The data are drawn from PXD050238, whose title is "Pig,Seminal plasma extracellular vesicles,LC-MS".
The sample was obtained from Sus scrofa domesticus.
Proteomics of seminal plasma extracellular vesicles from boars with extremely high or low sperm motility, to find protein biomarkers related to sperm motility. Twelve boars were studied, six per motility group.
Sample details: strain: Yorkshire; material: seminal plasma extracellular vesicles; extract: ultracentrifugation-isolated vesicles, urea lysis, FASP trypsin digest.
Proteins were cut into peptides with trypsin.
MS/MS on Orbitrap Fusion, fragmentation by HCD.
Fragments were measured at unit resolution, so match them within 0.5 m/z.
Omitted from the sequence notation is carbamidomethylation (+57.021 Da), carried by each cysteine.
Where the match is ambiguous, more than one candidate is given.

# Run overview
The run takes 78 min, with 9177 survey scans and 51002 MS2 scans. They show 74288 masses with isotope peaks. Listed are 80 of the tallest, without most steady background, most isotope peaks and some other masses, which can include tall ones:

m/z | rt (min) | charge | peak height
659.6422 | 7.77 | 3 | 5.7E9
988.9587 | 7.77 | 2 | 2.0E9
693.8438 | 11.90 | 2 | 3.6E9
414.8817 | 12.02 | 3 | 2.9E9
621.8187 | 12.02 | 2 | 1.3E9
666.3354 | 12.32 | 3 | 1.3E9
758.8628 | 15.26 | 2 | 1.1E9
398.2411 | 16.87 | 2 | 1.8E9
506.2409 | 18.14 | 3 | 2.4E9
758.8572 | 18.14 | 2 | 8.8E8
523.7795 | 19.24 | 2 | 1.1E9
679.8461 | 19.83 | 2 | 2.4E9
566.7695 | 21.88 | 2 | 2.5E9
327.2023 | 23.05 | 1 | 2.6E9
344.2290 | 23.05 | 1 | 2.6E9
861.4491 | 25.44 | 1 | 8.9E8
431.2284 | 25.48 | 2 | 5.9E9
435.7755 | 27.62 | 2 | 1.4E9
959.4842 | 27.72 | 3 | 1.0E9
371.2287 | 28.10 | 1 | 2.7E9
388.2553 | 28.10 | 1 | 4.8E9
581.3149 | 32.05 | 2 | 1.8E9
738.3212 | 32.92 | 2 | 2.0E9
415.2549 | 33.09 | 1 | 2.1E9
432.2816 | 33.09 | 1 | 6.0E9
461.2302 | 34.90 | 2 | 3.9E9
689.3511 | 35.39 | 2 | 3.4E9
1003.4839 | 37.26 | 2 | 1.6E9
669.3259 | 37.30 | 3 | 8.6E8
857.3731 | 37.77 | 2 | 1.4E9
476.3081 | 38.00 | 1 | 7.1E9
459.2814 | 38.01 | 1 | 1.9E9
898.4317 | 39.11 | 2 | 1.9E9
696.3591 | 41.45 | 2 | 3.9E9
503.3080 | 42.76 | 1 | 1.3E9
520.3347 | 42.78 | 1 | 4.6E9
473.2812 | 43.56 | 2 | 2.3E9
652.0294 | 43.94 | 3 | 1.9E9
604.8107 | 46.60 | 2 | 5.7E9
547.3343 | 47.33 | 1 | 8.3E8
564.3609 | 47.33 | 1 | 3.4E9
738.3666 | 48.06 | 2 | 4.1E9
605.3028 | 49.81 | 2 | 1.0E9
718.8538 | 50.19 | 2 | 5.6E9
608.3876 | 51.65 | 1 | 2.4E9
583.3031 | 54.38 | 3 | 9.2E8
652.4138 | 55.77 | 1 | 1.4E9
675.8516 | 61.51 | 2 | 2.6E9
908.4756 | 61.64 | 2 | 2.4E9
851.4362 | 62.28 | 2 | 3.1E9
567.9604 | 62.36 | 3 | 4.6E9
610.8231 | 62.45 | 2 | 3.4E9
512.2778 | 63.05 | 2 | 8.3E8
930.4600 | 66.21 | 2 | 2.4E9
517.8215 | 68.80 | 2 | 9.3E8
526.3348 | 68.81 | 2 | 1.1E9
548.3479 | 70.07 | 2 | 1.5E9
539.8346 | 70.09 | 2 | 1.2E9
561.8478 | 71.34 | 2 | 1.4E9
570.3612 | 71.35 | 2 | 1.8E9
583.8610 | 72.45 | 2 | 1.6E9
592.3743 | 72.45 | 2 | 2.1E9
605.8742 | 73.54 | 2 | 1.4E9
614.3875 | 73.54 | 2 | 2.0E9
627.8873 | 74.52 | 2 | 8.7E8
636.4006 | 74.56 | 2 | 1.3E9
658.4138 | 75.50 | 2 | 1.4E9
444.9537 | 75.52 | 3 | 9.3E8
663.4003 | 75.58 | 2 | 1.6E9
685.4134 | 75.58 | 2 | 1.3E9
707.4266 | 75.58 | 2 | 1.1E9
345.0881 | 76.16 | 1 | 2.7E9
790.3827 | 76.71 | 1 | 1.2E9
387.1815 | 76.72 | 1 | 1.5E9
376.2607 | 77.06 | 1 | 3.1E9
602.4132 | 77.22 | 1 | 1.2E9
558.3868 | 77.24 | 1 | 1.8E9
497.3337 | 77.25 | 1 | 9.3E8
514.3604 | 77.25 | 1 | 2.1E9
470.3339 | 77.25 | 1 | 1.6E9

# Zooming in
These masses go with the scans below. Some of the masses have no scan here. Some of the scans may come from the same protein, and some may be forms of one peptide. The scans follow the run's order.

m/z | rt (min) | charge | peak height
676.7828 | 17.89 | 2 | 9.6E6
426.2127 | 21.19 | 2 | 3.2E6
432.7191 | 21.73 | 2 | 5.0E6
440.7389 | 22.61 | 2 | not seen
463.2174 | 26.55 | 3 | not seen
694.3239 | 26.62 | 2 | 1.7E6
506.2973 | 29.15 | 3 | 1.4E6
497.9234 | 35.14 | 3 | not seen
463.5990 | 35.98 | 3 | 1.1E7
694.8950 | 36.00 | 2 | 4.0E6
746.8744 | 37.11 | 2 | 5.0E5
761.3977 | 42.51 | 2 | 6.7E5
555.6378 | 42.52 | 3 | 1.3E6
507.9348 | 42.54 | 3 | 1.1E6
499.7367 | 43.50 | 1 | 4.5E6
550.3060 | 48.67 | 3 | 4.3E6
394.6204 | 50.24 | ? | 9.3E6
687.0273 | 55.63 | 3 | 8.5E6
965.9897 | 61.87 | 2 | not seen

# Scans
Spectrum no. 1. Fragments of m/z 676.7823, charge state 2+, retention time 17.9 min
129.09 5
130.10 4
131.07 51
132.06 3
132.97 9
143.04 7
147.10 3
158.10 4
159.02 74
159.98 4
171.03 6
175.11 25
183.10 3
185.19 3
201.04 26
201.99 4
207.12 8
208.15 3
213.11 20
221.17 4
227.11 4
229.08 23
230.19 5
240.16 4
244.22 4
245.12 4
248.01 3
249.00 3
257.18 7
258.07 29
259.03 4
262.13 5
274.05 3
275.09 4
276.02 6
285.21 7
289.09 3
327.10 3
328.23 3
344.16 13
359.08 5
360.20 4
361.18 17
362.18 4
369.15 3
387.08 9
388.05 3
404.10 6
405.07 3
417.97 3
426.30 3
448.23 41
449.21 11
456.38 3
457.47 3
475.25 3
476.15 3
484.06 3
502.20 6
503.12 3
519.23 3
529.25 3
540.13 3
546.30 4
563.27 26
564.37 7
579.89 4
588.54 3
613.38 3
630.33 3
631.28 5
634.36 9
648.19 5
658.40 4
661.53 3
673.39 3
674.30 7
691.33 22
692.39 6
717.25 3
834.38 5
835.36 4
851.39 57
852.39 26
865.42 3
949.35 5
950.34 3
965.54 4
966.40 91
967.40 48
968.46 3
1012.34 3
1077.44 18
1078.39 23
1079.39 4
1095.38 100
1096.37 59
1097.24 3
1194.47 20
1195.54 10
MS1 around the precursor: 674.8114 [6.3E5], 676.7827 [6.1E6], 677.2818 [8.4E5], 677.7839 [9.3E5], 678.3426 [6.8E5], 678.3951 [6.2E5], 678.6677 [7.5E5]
Hits:
#1 SAVEDCQDSWR (99%)
Protein: 6-phosphogluconate dehydrogenase, decarboxylating (A0A480YSA5)
Fragment ions: y1 at 175.11; y2 at 361.18; y3 at 448.23; y4 at 563.27; y5 at 691.33; y6 at 851.39; y7 at 966.40; y8 at 1095.38; y9 at 1194.47; b3 at 258.07; b4 at 387.08; b5 at 502.20; y1-NH3 at 158.10; y2-NH3 at 344.16; y4-NH3 at 546.30; y5-H2O at 673.39; y5-NH3 at 674.30; y6-NH3 at 834.38; y7-NH3 at 949.35; y8-H2O at 1077.44; y8-NH3 at 1078.39; b3-H2O at 240.16; b4-H2O at 369.15; a2 at 131.07; y2+i at 362.18; y3+i at 449.21; b5+i at 503.12; y4+i at 564.37; y5+i at 692.39; y6-NH3+i at 835.36; y6+i at 852.39; y7-NH3+i at 950.34; y7+i at 967.40; y8-NH3+i at 1079.39; y8+i at 1096.37; y9+i at 1195.54

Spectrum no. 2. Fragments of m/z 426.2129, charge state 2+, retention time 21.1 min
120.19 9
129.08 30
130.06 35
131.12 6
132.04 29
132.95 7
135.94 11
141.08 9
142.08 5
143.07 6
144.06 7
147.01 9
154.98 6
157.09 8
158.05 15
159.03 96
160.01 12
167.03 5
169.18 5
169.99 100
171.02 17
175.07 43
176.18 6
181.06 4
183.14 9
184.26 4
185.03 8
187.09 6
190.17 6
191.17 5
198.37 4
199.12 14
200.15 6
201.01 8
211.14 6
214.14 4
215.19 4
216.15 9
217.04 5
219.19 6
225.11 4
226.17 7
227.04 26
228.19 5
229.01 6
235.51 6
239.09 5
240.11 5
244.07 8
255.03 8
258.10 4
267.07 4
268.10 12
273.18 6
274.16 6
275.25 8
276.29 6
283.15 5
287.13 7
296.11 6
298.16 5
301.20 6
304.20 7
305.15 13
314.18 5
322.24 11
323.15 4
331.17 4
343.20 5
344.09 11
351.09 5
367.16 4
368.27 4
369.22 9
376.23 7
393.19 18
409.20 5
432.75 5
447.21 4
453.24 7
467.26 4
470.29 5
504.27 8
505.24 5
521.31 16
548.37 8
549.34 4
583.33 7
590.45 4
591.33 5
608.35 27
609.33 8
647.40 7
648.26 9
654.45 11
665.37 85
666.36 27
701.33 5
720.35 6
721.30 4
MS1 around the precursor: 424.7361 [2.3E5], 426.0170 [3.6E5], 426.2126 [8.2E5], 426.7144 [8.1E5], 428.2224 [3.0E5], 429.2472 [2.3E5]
Hits:
#1 WGSQAFR (99%)
Protein: Cytoplasmic aconitate hydratase (ACO1, A0A0B8RTY4)
Fragment ions: y1 at 175.07; y2 at 322.24; y3 at 393.19; y4 at 521.31; y5 at 608.35; y6 at 665.37; b2 at 244.07; b3 at 331.17; y1-H2O at 157.09; y2-H2O at 304.20; y3-NH3 at 376.23; y4-NH3 at 504.27; y5-NH3 at 591.33; y6-H2O at 647.40; b2-H2O at 226.17; a2 at 216.15; y2-NH3 or y5(2+) at 305.15; immonium F at 120.19; y5+i at 609.33; y6+i at 666.36

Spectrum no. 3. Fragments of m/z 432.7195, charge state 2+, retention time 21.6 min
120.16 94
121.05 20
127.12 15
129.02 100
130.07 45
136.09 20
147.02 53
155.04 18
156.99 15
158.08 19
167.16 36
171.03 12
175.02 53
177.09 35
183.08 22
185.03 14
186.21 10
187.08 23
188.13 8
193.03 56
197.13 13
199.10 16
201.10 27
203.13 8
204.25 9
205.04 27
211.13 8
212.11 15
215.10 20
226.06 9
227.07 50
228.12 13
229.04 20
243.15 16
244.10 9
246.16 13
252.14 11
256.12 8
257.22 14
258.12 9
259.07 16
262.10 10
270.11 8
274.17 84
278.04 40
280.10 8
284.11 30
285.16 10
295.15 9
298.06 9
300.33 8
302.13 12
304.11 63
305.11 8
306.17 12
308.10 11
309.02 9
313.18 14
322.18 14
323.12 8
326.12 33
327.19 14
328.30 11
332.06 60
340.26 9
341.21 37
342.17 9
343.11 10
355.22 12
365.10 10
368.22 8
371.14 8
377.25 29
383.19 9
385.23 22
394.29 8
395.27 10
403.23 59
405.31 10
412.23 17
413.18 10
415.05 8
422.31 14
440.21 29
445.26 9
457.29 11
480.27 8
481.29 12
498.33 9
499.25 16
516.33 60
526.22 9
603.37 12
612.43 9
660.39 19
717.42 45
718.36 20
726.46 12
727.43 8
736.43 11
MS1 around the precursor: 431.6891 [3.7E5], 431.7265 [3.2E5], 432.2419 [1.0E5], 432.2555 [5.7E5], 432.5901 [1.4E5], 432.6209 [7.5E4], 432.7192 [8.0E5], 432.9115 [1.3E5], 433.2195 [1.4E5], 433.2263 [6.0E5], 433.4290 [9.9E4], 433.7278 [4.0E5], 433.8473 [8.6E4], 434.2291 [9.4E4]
Hits:
#1 FGGPEVMK (98%)
Protein: Quinone oxidoreductase (CRYZ, Q0MVN8)
Fragment ions: y1 at 147.02; y2 at 278.04; y3 at 377.25; y5 at 603.37; y6 at 660.39; y7 at 717.42; b2 at 205.04; b3 at 262.10; y1-H2O at 129.02; b2-H2O at 187.08; a2 at 177.09

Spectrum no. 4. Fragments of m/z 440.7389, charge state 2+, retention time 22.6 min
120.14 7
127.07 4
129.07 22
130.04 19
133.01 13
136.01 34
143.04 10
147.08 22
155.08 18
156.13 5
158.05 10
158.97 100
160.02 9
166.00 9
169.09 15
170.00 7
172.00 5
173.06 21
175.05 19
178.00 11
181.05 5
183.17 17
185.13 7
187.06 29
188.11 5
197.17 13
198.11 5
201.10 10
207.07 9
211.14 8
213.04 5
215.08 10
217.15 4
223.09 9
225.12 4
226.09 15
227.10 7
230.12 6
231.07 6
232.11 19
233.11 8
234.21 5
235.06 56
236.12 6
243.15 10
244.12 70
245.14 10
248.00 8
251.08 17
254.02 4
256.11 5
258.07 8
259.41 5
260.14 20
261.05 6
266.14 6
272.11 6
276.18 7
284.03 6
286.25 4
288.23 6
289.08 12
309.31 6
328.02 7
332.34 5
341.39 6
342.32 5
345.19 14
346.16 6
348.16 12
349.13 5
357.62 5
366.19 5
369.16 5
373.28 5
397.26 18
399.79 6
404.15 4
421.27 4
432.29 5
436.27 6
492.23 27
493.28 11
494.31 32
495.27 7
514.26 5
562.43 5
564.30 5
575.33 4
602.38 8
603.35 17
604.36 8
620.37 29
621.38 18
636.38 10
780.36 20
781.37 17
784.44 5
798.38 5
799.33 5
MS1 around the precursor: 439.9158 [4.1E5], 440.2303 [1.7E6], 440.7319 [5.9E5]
Hits:
#1 EAWPHLK (95%)
Protein: 6-phosphogluconate dehydrogenase, decarboxylating (A0A480YSA5)
Fragment ions: y1 at 147.08; y2 at 260.14; y3 at 397.26; y4 at 494.31; b2 at 201.10; y1-H2O at 129.07; y2-NH3 at 243.15; b2-H2O at 183.17; b3-H2O at 369.16; b5-H2O at 603.35; a2 at 173.06; immonium W at 158.97; y4+i at 495.27; b5-H2O+i at 604.36

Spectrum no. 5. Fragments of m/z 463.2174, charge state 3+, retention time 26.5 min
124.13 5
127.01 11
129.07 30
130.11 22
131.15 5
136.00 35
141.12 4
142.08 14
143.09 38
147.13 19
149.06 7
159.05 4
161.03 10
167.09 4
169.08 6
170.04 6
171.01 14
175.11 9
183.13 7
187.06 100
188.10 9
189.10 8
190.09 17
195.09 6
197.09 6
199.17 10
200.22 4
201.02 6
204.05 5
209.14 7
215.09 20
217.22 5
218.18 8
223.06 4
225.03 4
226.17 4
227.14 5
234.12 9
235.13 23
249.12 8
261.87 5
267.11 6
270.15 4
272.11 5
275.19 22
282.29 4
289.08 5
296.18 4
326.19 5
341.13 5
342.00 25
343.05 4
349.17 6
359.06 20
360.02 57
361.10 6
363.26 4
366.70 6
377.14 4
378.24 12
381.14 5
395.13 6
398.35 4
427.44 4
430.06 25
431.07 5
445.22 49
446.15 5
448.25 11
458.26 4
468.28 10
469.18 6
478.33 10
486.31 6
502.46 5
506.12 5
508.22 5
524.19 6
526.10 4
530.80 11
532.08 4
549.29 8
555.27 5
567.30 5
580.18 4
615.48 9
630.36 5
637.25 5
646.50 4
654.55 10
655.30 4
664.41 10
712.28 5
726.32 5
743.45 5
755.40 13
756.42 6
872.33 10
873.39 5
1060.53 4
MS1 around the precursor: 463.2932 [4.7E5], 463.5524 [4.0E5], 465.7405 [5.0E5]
Hits:
#1 DVLGMEQHEMAK (99%)
Protein: 6-phosphogluconate dehydrogenase, decarboxylating (A0A480YSA5)
Fragment ions: y1 at 147.13; y2 at 218.18; y3 at 349.17; y3(2+) at 175.11; y4 at 478.33; y5 at 615.48; y6 at 743.45; y7 at 872.33; y9 at 1060.53; y9(2+) at 530.80; b2 at 215.09; y1-H2O at 129.07; b2-H2O at 197.09; b7-H2O at 755.40; b7-H2O(2+) at 378.24; a2 at 187.06; b7-H2O+i at 756.42; y7+i at 873.39

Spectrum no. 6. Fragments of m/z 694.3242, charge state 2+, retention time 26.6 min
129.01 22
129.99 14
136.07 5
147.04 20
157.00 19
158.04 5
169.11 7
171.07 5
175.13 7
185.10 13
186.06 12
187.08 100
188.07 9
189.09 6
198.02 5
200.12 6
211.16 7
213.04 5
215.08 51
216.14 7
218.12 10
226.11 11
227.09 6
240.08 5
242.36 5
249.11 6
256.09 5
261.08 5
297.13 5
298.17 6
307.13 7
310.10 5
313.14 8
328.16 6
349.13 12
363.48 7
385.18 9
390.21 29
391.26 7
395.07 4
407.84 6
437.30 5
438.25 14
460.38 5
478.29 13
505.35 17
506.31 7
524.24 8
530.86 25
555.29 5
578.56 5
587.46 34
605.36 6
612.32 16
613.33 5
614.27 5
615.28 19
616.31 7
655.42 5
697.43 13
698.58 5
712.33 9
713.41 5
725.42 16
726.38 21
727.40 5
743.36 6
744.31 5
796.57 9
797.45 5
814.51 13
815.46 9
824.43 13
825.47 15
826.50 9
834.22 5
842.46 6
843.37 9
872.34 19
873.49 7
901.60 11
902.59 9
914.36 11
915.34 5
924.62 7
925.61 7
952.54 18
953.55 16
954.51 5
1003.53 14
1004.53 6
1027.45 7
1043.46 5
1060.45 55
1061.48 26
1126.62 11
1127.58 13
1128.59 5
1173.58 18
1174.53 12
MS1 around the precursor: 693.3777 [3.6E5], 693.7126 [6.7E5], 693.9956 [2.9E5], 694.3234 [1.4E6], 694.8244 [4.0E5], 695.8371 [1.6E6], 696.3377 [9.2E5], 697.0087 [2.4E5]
The same neutral mass as scan 5, at another charge and at about the same time. Recurring here: that scan's y2, y3, y4, y5, y6, y7, y9 and y9(2+).
Hits:
#1 DVLGMEQHEMAK (99%)
Protein: 6-phosphogluconate dehydrogenase, decarboxylating (A0A480YSA5)
Fragment ions: y1 at 147.04; y2 at 218.12; y3 at 349.13; y4 at 478.29; y5 at 615.28; y6 at 743.36; y7 at 872.34; y8 at 1003.53; y9 at 1060.45; y9(2+) at 530.86; y10 at 1173.58; y10(2+) at 587.46; b2 at 215.08; b3 at 328.16; b4 at 385.18; y1-H2O at 129.01; y2-H2O at 200.12; y9-NH3 at 1043.46; b3-H2O at 310.10; a2 at 187.08; y5+i at 616.31; y7+i at 873.49; y8+i at 1004.53; y9+i at 1061.48; y10+i at 1174.53

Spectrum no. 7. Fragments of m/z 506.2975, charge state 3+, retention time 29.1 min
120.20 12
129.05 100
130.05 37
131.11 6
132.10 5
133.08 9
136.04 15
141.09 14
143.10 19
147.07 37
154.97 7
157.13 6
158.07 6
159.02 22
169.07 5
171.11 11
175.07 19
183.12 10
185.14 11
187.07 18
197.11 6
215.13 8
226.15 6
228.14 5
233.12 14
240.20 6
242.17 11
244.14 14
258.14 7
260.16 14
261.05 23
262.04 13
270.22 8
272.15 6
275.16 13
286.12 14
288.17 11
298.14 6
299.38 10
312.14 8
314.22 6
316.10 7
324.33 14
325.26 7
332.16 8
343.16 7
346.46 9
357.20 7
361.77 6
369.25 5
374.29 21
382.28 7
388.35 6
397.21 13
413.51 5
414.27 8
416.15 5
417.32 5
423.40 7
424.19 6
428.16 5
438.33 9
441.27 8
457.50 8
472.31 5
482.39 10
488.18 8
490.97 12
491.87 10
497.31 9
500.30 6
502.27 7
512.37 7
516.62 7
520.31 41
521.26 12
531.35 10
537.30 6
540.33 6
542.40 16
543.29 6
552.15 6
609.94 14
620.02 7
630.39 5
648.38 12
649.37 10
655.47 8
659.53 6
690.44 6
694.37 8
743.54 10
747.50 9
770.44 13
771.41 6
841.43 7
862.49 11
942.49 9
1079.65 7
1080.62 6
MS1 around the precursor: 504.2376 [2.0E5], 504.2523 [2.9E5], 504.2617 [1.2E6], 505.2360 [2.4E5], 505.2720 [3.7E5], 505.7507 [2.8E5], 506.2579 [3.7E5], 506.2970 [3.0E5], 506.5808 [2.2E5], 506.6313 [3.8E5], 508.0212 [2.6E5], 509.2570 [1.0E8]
Hits:
#1 KAVDAGLN[+0.9840]VKPYIK (99%)
Protein: Cytoplasmic aconitate hydratase (ACO1, A0A0B8RTY4)
Fragment ions: y1 at 147.07; y2 at 260.16; y4 at 520.31; y5 at 648.38; y6 at 747.50; y6(2+) at 374.29; y7 at 862.49; y8(2+) at 488.18; y11(2+) at 609.94; y12(2+) at 659.53; b4 at 414.27; b6 at 542.40; b7 at 655.47; b8 at 770.44; y1-H2O at 129.05; y2-H2O at 242.17; y4-H2O at 502.27; y5-H2O at 630.39; b2-NH3 at 183.12; b4-NH3 at 397.21; immonium Y at 136.04; y4+i at 521.26; b6+i at 543.29; b8+i at 771.41

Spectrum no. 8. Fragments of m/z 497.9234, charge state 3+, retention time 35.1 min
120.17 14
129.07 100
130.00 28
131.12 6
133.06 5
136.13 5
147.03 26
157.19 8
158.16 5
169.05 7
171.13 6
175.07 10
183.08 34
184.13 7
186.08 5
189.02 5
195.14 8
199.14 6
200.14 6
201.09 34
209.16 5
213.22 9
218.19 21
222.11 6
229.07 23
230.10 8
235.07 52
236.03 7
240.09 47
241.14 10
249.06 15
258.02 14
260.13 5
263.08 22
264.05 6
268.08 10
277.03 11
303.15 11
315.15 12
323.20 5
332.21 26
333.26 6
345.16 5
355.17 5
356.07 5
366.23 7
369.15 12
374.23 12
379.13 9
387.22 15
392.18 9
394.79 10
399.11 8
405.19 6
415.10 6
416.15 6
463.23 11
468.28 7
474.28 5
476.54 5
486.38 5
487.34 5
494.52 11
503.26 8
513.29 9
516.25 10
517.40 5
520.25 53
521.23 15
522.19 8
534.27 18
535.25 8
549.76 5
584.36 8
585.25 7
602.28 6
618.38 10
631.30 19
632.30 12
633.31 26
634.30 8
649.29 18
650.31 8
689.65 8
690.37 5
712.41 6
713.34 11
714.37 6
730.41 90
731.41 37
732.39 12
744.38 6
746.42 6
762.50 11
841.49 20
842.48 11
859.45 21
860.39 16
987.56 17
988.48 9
Hits:
#1 IDFEKEPLGMNAK (99%)
Protein: Cytoplasmic aconitate hydratase (ACO1, A0A0B8RTY4)
Fragment ions: y1 at 147.03; y2 at 218.19; y3 at 332.21; y4 at 463.23; y5 at 520.25; y7 at 730.41; y9 at 987.56; y9(2+) at 494.52; b2 at 229.07; b6 at 762.50; y1-H2O at 129.07; y2-H2O at 200.14; y3-NH3 at 315.15; y5-NH3 at 503.26; y7-NH3 at 713.34; b6-H2O at 744.38; a2 at 201.09; y6 or b5 at 633.31; y8 or b7 at 859.45; immonium F at 120.17; y5+i at 521.23; y7-NH3+i at 714.37; y7+i at 731.41; y9+i at 988.48

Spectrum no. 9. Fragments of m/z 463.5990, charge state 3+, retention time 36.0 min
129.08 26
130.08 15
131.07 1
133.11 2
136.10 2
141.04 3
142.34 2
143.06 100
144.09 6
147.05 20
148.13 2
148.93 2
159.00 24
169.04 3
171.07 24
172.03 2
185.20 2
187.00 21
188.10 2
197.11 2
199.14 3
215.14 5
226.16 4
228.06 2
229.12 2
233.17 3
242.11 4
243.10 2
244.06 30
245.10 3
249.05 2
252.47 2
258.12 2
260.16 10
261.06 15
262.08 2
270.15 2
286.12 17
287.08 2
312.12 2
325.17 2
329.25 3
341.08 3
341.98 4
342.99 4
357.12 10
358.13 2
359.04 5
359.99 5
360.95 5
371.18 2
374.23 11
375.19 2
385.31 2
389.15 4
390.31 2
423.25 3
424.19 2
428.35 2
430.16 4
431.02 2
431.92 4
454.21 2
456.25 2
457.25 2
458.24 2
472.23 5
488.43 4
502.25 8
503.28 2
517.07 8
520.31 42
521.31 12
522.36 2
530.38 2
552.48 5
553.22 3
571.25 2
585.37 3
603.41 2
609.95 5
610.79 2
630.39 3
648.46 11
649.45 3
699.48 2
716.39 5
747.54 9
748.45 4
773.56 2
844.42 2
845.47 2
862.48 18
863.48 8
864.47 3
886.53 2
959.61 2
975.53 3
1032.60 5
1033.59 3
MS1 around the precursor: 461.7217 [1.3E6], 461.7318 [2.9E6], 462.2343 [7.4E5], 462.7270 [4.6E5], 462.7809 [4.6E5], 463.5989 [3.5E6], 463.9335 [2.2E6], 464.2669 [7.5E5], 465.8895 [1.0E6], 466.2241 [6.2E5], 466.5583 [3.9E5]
Relative to scan 7, the neutral mass is about 128.10 Da lighter. Recurring here: scan 7's y2, y4, y5, y6, y6(2+), y7, y8(2+) and y11(2+). Shifted by that mass: that scan's b4 to 286.12 (b3 here).
Hits:
#1 AVDAGLN[+0.9840]VKPYIK (98%)
Protein: Cytoplasmic aconitate hydratase (ACO1, A0A0B8RTY4)
Fragment ions: y1 at 147.05; y2 at 260.16; y3 at 423.25; y4 at 520.31; y5 at 648.46; y6 at 747.54; y6(2+) at 374.23; y7 at 862.48; y7(2+) at 431.92; y8 at 975.53; y8(2+) at 488.43; y9 at 1032.60; y9(2+) at 517.07; y10(2+) at 552.48; y11(2+) at 609.95; b2 at 171.07; b3 at 286.12; b4 at 357.12; y1-H2O at 129.08; y4-H2O at 502.25; y5-H2O at 630.39; a2 at 143.06; immonium Y at 136.10; b4+i at 358.13; y4-H2O+i at 503.28; y4+i at 521.31; y5+i at 649.45; y6+i at 748.45; y7+i at 863.48; y9+i at 1033.59

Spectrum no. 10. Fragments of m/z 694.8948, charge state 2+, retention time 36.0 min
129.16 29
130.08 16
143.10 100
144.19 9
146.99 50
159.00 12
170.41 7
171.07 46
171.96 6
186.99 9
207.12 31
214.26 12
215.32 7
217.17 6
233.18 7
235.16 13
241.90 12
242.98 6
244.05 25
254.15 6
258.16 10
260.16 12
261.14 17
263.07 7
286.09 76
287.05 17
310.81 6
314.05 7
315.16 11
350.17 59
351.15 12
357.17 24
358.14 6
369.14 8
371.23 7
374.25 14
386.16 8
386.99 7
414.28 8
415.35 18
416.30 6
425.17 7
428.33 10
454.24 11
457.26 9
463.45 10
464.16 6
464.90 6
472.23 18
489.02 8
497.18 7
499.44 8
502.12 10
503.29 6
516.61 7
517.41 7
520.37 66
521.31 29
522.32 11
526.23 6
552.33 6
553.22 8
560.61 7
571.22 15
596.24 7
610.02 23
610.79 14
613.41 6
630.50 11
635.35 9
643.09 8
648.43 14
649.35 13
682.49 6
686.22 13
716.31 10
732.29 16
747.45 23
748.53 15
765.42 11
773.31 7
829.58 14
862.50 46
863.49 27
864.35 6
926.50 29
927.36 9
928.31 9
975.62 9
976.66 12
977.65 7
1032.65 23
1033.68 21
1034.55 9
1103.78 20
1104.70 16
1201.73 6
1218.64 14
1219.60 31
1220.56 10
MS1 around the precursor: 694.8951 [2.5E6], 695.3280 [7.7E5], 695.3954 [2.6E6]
Same neutral mass as scan 9, in a different charge state and at about the same time. Shared peaks include that scan's y5, y6, y6(2+), y7, y8, y9, y10(2+) and y11(2+).
Hits:
#1 AVDAGLN[+0.9840]VKPYIK (98%)
Protein: Cytoplasmic aconitate hydratase (ACO1, A0A0B8RTY4)
Fragment ions: y1 at 146.99; y2 at 260.16; y4 at 520.37; y5 at 648.43; y6 at 747.45; y6(2+) at 374.25; y7 at 862.50; y8 at 975.62; y9 at 1032.65; y10 at 1103.78; y10(2+) at 552.33; y11 at 1218.64; y11(2+) at 610.02; b2 at 171.07; b3 at 286.09; b4 at 357.17; b5 at 414.28; y1-H2O at 129.16; y11-NH3 at 1201.73; a2 at 143.10; a3 at 258.16; a5 at 386.16; b4+i at 358.14; y4+i at 521.31; y6+i at 748.53; y7+i at 863.49; y10+i at 1104.70

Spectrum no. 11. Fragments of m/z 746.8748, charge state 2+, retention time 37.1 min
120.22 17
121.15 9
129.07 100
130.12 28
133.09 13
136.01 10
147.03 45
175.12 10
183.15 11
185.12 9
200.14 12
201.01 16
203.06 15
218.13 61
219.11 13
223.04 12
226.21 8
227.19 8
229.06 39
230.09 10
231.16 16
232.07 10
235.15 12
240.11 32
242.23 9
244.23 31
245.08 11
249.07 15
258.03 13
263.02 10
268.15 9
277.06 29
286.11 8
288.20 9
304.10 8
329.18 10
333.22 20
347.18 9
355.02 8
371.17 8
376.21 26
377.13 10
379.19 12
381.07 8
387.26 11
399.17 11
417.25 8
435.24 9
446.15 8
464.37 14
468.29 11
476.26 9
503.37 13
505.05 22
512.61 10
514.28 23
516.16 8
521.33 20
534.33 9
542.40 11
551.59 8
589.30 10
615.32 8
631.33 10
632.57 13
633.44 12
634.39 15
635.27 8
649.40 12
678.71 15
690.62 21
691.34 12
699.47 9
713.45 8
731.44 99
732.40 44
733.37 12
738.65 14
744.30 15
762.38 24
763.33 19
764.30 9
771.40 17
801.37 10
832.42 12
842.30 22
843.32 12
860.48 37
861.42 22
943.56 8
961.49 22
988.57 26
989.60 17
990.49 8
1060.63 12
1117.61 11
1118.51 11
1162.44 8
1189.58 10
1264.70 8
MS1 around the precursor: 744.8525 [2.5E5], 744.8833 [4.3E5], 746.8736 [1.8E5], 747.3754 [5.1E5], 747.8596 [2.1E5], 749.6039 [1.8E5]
Against scan 8, this peptide measures about 0.99 Da heavier. Shared peaks include scan 8's b2, b6, y1 and y2.
Hits:
#1 IDFEKEPLGMN[+0.9840]AK (99%)
Protein: Cytoplasmic aconitate hydratase (ACO1, A0A0B8RTY4)
Fragment ions: y1 at 147.03; y2 at 218.13; y3 at 333.22; y4 at 464.37; y5 at 521.33; y6 at 634.39; y7 at 731.44; y8 at 860.48; y9 at 988.57; y10 at 1117.61; y11 at 1264.70; b2 at 229.06; b3 at 376.21; b6 at 762.38; y1-H2O at 129.07; y2-H2O at 200.14; b5-H2O at 615.32; b6-H2O at 744.30; immonium F at 120.22; y6+i at 635.27; y7+i at 732.40; y8+i at 861.42; y9+i at 989.60

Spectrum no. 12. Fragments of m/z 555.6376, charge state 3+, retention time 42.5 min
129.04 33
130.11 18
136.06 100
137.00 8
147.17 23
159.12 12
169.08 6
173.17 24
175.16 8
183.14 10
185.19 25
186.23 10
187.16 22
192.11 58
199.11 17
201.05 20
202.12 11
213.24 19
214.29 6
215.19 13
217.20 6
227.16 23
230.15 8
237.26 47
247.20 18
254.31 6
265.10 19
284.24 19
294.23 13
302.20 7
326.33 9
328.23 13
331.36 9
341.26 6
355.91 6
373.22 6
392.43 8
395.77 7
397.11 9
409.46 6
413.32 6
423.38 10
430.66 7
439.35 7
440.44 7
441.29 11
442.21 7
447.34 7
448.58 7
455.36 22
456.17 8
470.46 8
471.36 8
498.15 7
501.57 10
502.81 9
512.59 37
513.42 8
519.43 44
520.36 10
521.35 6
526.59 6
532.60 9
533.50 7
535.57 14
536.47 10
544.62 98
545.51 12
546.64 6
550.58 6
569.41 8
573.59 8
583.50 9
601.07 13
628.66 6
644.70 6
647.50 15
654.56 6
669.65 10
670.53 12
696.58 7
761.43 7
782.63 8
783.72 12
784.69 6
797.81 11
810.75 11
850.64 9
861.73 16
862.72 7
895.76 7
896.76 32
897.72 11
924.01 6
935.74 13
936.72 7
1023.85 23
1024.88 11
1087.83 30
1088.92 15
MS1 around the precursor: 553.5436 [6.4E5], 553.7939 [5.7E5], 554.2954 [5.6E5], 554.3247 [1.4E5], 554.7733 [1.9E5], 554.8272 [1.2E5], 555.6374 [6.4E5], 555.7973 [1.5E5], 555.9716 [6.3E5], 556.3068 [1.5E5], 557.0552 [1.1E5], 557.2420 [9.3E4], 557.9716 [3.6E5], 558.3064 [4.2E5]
Hits:
#1 YTISIPETLKPQM[+15.9949]K (99%)
Protein: Cytoplasmic aconitate hydratase (ACO1, A0A0B8RTY4)
Fragment ions: y1 at 147.17; y2 at 294.23; y4 at 519.43; y5 at 647.50; y7 at 861.73; y9 at 1087.83; y9(2+) at 544.62; y10(2+) at 601.07; y11(2+) at 644.70; b2 at 265.10; b2-H2O at 247.20; b4-H2O at 447.34; a2 at 237.26; immonium Y at 136.06; y4+i at 520.36; y7+i at 862.72; y9+i at 1088.92

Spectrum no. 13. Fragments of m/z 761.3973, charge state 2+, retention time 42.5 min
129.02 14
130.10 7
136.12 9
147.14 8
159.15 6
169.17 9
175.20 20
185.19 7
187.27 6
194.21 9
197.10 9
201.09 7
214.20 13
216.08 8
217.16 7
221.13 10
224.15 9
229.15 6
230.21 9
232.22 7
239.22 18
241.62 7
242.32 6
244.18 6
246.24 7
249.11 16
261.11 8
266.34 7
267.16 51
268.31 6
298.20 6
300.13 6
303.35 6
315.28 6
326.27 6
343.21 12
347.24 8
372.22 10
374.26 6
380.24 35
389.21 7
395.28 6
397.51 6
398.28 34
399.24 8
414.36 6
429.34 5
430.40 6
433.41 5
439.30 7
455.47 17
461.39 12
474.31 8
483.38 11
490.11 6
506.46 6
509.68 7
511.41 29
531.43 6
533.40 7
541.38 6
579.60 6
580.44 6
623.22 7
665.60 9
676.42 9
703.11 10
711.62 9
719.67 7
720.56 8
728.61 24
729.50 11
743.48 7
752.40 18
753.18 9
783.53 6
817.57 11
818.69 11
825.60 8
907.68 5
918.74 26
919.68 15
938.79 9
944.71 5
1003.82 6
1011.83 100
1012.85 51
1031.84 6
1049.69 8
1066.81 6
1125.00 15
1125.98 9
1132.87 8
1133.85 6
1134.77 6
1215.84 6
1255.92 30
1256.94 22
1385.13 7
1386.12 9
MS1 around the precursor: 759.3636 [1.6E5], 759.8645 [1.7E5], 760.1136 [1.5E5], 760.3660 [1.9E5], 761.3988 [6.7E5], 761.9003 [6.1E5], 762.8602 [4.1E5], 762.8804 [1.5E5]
Hits:
#1 HEMLPAN[+0.9840]LIQAQR (90%)
Protein: 6-phosphogluconate dehydrogenase, decarboxylating (A0A480YSA5)
Fragment ions: y1 at 175.20; y2 at 303.35; y3 at 374.26; y6 at 728.61; y9 at 1011.83; y9(2+) at 506.46; y10 at 1125.00; y11 at 1255.92; b2 at 267.16; b3 at 398.28; b4 at 511.41; b8 at 907.68; y6-NH3 at 711.62; y7-H2O at 825.60; b2-H2O at 249.11; b3-H2O at 380.24; a2 at 239.22; a4 at 483.38; precursor-H2O(2+) at 752.40; b3+i at 399.24; y6+i at 729.50; y9+i at 1012.85; y10+i at 1125.98; y11+i at 1256.94

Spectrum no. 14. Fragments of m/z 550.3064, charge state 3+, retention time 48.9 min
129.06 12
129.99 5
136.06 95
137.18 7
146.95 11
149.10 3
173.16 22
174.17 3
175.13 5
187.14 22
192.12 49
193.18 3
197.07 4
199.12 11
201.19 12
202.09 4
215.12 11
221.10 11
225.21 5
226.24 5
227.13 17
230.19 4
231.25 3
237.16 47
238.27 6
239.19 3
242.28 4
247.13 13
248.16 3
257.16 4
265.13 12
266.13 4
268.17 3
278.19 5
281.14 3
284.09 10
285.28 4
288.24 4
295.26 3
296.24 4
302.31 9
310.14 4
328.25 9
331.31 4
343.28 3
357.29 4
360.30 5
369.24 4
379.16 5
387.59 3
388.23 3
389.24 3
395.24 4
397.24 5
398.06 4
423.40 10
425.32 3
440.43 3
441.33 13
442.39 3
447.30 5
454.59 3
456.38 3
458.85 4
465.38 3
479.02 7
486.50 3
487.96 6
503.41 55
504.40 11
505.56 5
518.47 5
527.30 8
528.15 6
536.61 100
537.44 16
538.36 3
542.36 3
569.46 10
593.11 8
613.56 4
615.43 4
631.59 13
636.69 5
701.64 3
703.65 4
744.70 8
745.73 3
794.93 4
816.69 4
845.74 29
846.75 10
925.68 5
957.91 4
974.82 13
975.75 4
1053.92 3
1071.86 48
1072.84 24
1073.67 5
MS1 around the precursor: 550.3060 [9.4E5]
Relative to scan 12, the neutral mass is about 15.99 Da lighter. The peaks in common include that scan's b2. Moved by the same mass, divided by the ion's charge: that scan's y4 to 503.41, y5 to 631.59, y7 to 845.74, y9 to 1071.86, y9(2+) to 536.61.
Hits:
#1 YTISIPETLKPQMK (99%)
Protein: Cytoplasmic aconitate hydratase (ACO1, A0A0B8RTY4)
Fragment ions: y4 at 503.41; y5 at 631.59; y6 at 744.70; y7 at 845.74; y7(2+) at 423.40; y8 at 974.82; y9 at 1071.86; y9(2+) at 536.61; y10(2+) at 593.11; y11(2+) at 636.69; b2 at 265.13; b4 at 465.38; a2 at 237.16; immonium Y at 136.06; y4+i at 504.40; y6+i at 745.73; y7+i at 846.75; y8+i at 975.75; y9+i at 1072.84

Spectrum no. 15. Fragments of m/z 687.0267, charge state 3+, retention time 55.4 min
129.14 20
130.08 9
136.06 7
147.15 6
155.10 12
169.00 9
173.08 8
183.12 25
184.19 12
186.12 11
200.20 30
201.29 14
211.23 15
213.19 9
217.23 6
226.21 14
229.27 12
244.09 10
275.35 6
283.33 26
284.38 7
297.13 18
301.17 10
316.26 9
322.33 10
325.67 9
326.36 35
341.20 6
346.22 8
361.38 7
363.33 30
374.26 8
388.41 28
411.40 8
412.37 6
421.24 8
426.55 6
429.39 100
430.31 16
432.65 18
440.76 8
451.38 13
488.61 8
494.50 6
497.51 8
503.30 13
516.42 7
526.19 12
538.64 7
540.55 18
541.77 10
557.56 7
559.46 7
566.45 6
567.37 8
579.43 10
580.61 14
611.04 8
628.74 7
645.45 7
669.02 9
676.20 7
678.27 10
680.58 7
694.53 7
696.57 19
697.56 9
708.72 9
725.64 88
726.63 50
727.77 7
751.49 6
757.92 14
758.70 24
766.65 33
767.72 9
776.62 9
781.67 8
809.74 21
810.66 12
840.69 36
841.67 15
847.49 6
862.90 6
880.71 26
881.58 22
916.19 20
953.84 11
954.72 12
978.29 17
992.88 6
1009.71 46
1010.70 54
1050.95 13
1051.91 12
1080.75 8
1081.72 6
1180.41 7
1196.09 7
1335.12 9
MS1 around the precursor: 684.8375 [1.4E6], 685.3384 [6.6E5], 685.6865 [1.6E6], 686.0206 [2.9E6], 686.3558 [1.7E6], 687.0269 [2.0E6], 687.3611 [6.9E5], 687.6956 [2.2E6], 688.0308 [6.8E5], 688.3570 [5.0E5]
Hits:
#1 [+42.0106]-SNPFAHLAEPLDPAQPGKK (99%)
Protein: Cytoplasmic aconitate hydratase (ACO1, A0A0B8RTY4)
Fragment ions: y1 at 147.15; y2 at 275.35; y4 at 429.39; y5 at 557.56; y6 at 628.74; y7 at 725.64; y8 at 840.69; y9 at 953.84; y10 at 1050.95; y10(2+) at 526.19; b3 at 341.20; b4 at 488.61; b5 at 559.46; b6 at 696.57; b7 at 809.74; b8 at 880.71; b9 at 1009.71; y4-H2O at 411.40; y5-NH3 at 540.55; b2-H2O at 226.21; y4+i at 430.31; b6+i at 697.56; y7+i at 726.63; b7+i at 810.66; y8+i at 841.67

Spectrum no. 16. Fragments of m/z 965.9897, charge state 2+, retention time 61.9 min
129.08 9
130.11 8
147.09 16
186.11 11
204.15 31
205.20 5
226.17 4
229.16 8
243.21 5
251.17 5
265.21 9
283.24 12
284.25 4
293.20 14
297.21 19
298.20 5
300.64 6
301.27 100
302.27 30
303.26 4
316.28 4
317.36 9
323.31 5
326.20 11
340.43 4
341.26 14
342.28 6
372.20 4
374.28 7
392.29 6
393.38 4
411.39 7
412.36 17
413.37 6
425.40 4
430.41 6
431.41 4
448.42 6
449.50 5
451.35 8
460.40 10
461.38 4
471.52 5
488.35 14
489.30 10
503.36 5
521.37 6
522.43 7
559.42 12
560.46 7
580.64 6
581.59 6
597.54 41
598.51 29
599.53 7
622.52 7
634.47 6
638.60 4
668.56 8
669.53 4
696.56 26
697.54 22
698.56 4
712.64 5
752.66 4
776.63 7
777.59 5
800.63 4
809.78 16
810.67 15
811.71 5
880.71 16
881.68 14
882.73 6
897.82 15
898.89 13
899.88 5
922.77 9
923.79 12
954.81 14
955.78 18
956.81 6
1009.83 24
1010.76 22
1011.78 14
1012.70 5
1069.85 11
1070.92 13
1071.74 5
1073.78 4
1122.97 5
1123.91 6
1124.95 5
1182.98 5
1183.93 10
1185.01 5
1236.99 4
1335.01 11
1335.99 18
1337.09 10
Relative to scan 15, the neutral mass is about 128.09 Da lighter. The peaks in common include that scan's b3, b4, b5, b6, b7, b8, b9 and y1. Moved by the same mass: that scan's y4 to 301.27 (y3 here), y7 to 597.54 (y6 here), y8 to 712.64 (y7 here), y10 to 922.77 (y9 here).
Hits:
#1 [+42.0106]-SNPFAHLAEPLDPAQPGK (99%)
Protein: Cytoplasmic aconitate hydratase (ACO1, A0A0B8RTY4)
Fragment ions: y1 at 147.09; y2 at 204.15; y3 at 301.27; y6 at 597.54; y7 at 712.64; y9 at 922.77; b3 at 341.26; b4 at 488.35; b5 at 559.42; b6 at 696.56; b7 at 809.78; b8 at 880.71; b9 at 1009.83; b12 at 1335.01; y3-H2O at 283.24; y4-H2O at 411.39; y4-NH3 at 412.36; b2-H2O at 226.17; b3-H2O at 323.31; b4-NH3 at 471.52; a4 at 460.40; a6 at 668.56; y4-NH3+i at 413.37

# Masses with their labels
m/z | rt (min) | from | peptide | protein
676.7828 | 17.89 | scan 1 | SAVEDCQDSWR | 6-phosphogluconate dehydrogenase, decarboxylating (A0A480YSA5)
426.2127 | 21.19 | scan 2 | WGSQAFR | ACO1
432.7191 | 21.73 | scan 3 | FGGPEVMK | CRYZ
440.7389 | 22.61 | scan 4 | EAWPHLK | 6-phosphogluconate dehydrogenase, decarboxylating (A0A480YSA5)
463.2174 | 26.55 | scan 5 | DVLGMEQHEMAK | 6-phosphogluconate dehydrogenase, decarboxylating (A0A480YSA5)
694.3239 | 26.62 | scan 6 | DVLGMEQHEMAK | 6-phosphogluconate dehydrogenase, decarboxylating (A0A480YSA5)
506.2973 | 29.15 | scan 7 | KAVDAGLN[+0.9840]VKPYIK | ACO1
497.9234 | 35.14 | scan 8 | IDFEKEPLGMNAK | ACO1
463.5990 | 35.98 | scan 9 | AVDAGLN[+0.9840]VKPYIK | ACO1
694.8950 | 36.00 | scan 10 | AVDAGLN[+0.9840]VKPYIK | ACO1
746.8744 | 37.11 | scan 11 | IDFEKEPLGMN[+0.9840]AK | ACO1
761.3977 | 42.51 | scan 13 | HEMLPAN[+0.9840]LIQAQR | 6-phosphogluconate dehydrogenase, decarboxylating (A0A480YSA5)
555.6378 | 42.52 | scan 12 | YTISIPETLKPQM[+15.9949]K | ACO1
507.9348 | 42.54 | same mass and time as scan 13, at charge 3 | HEMLPAN[+0.9840]LIQAQR | 6-phosphogluconate dehydrogenase, decarboxylating (A0A480YSA5)
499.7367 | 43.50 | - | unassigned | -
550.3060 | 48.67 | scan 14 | YTISIPETLKPQMK | ACO1
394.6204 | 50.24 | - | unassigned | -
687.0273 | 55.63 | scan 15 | [+42.0106]-SNPFAHLAEPLDPAQPGKK | ACO1
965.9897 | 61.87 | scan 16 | [+42.0106]-SNPFAHLAEPLDPAQPGK | ACO1

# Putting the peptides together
- Scans 1, 4, 5, 6 and 13: 4 peptides of 6-phosphogluconate dehydrogenase, decarboxylating (A0A480YSA5). These scans cover residues 148-154, 207-218, 397-407 and 435-447 of its 483 residues.
- Scans 2, 7, 8, 9, 10, 11, 12, 14, 15 and 16: 7 peptides of Cytoplasmic aconitate hydratase (ACO1, A0A0B8RTY4). These scans cover residues 2-20, 159-165, 455-468, 568-580 and 835-848 of its 889 residues.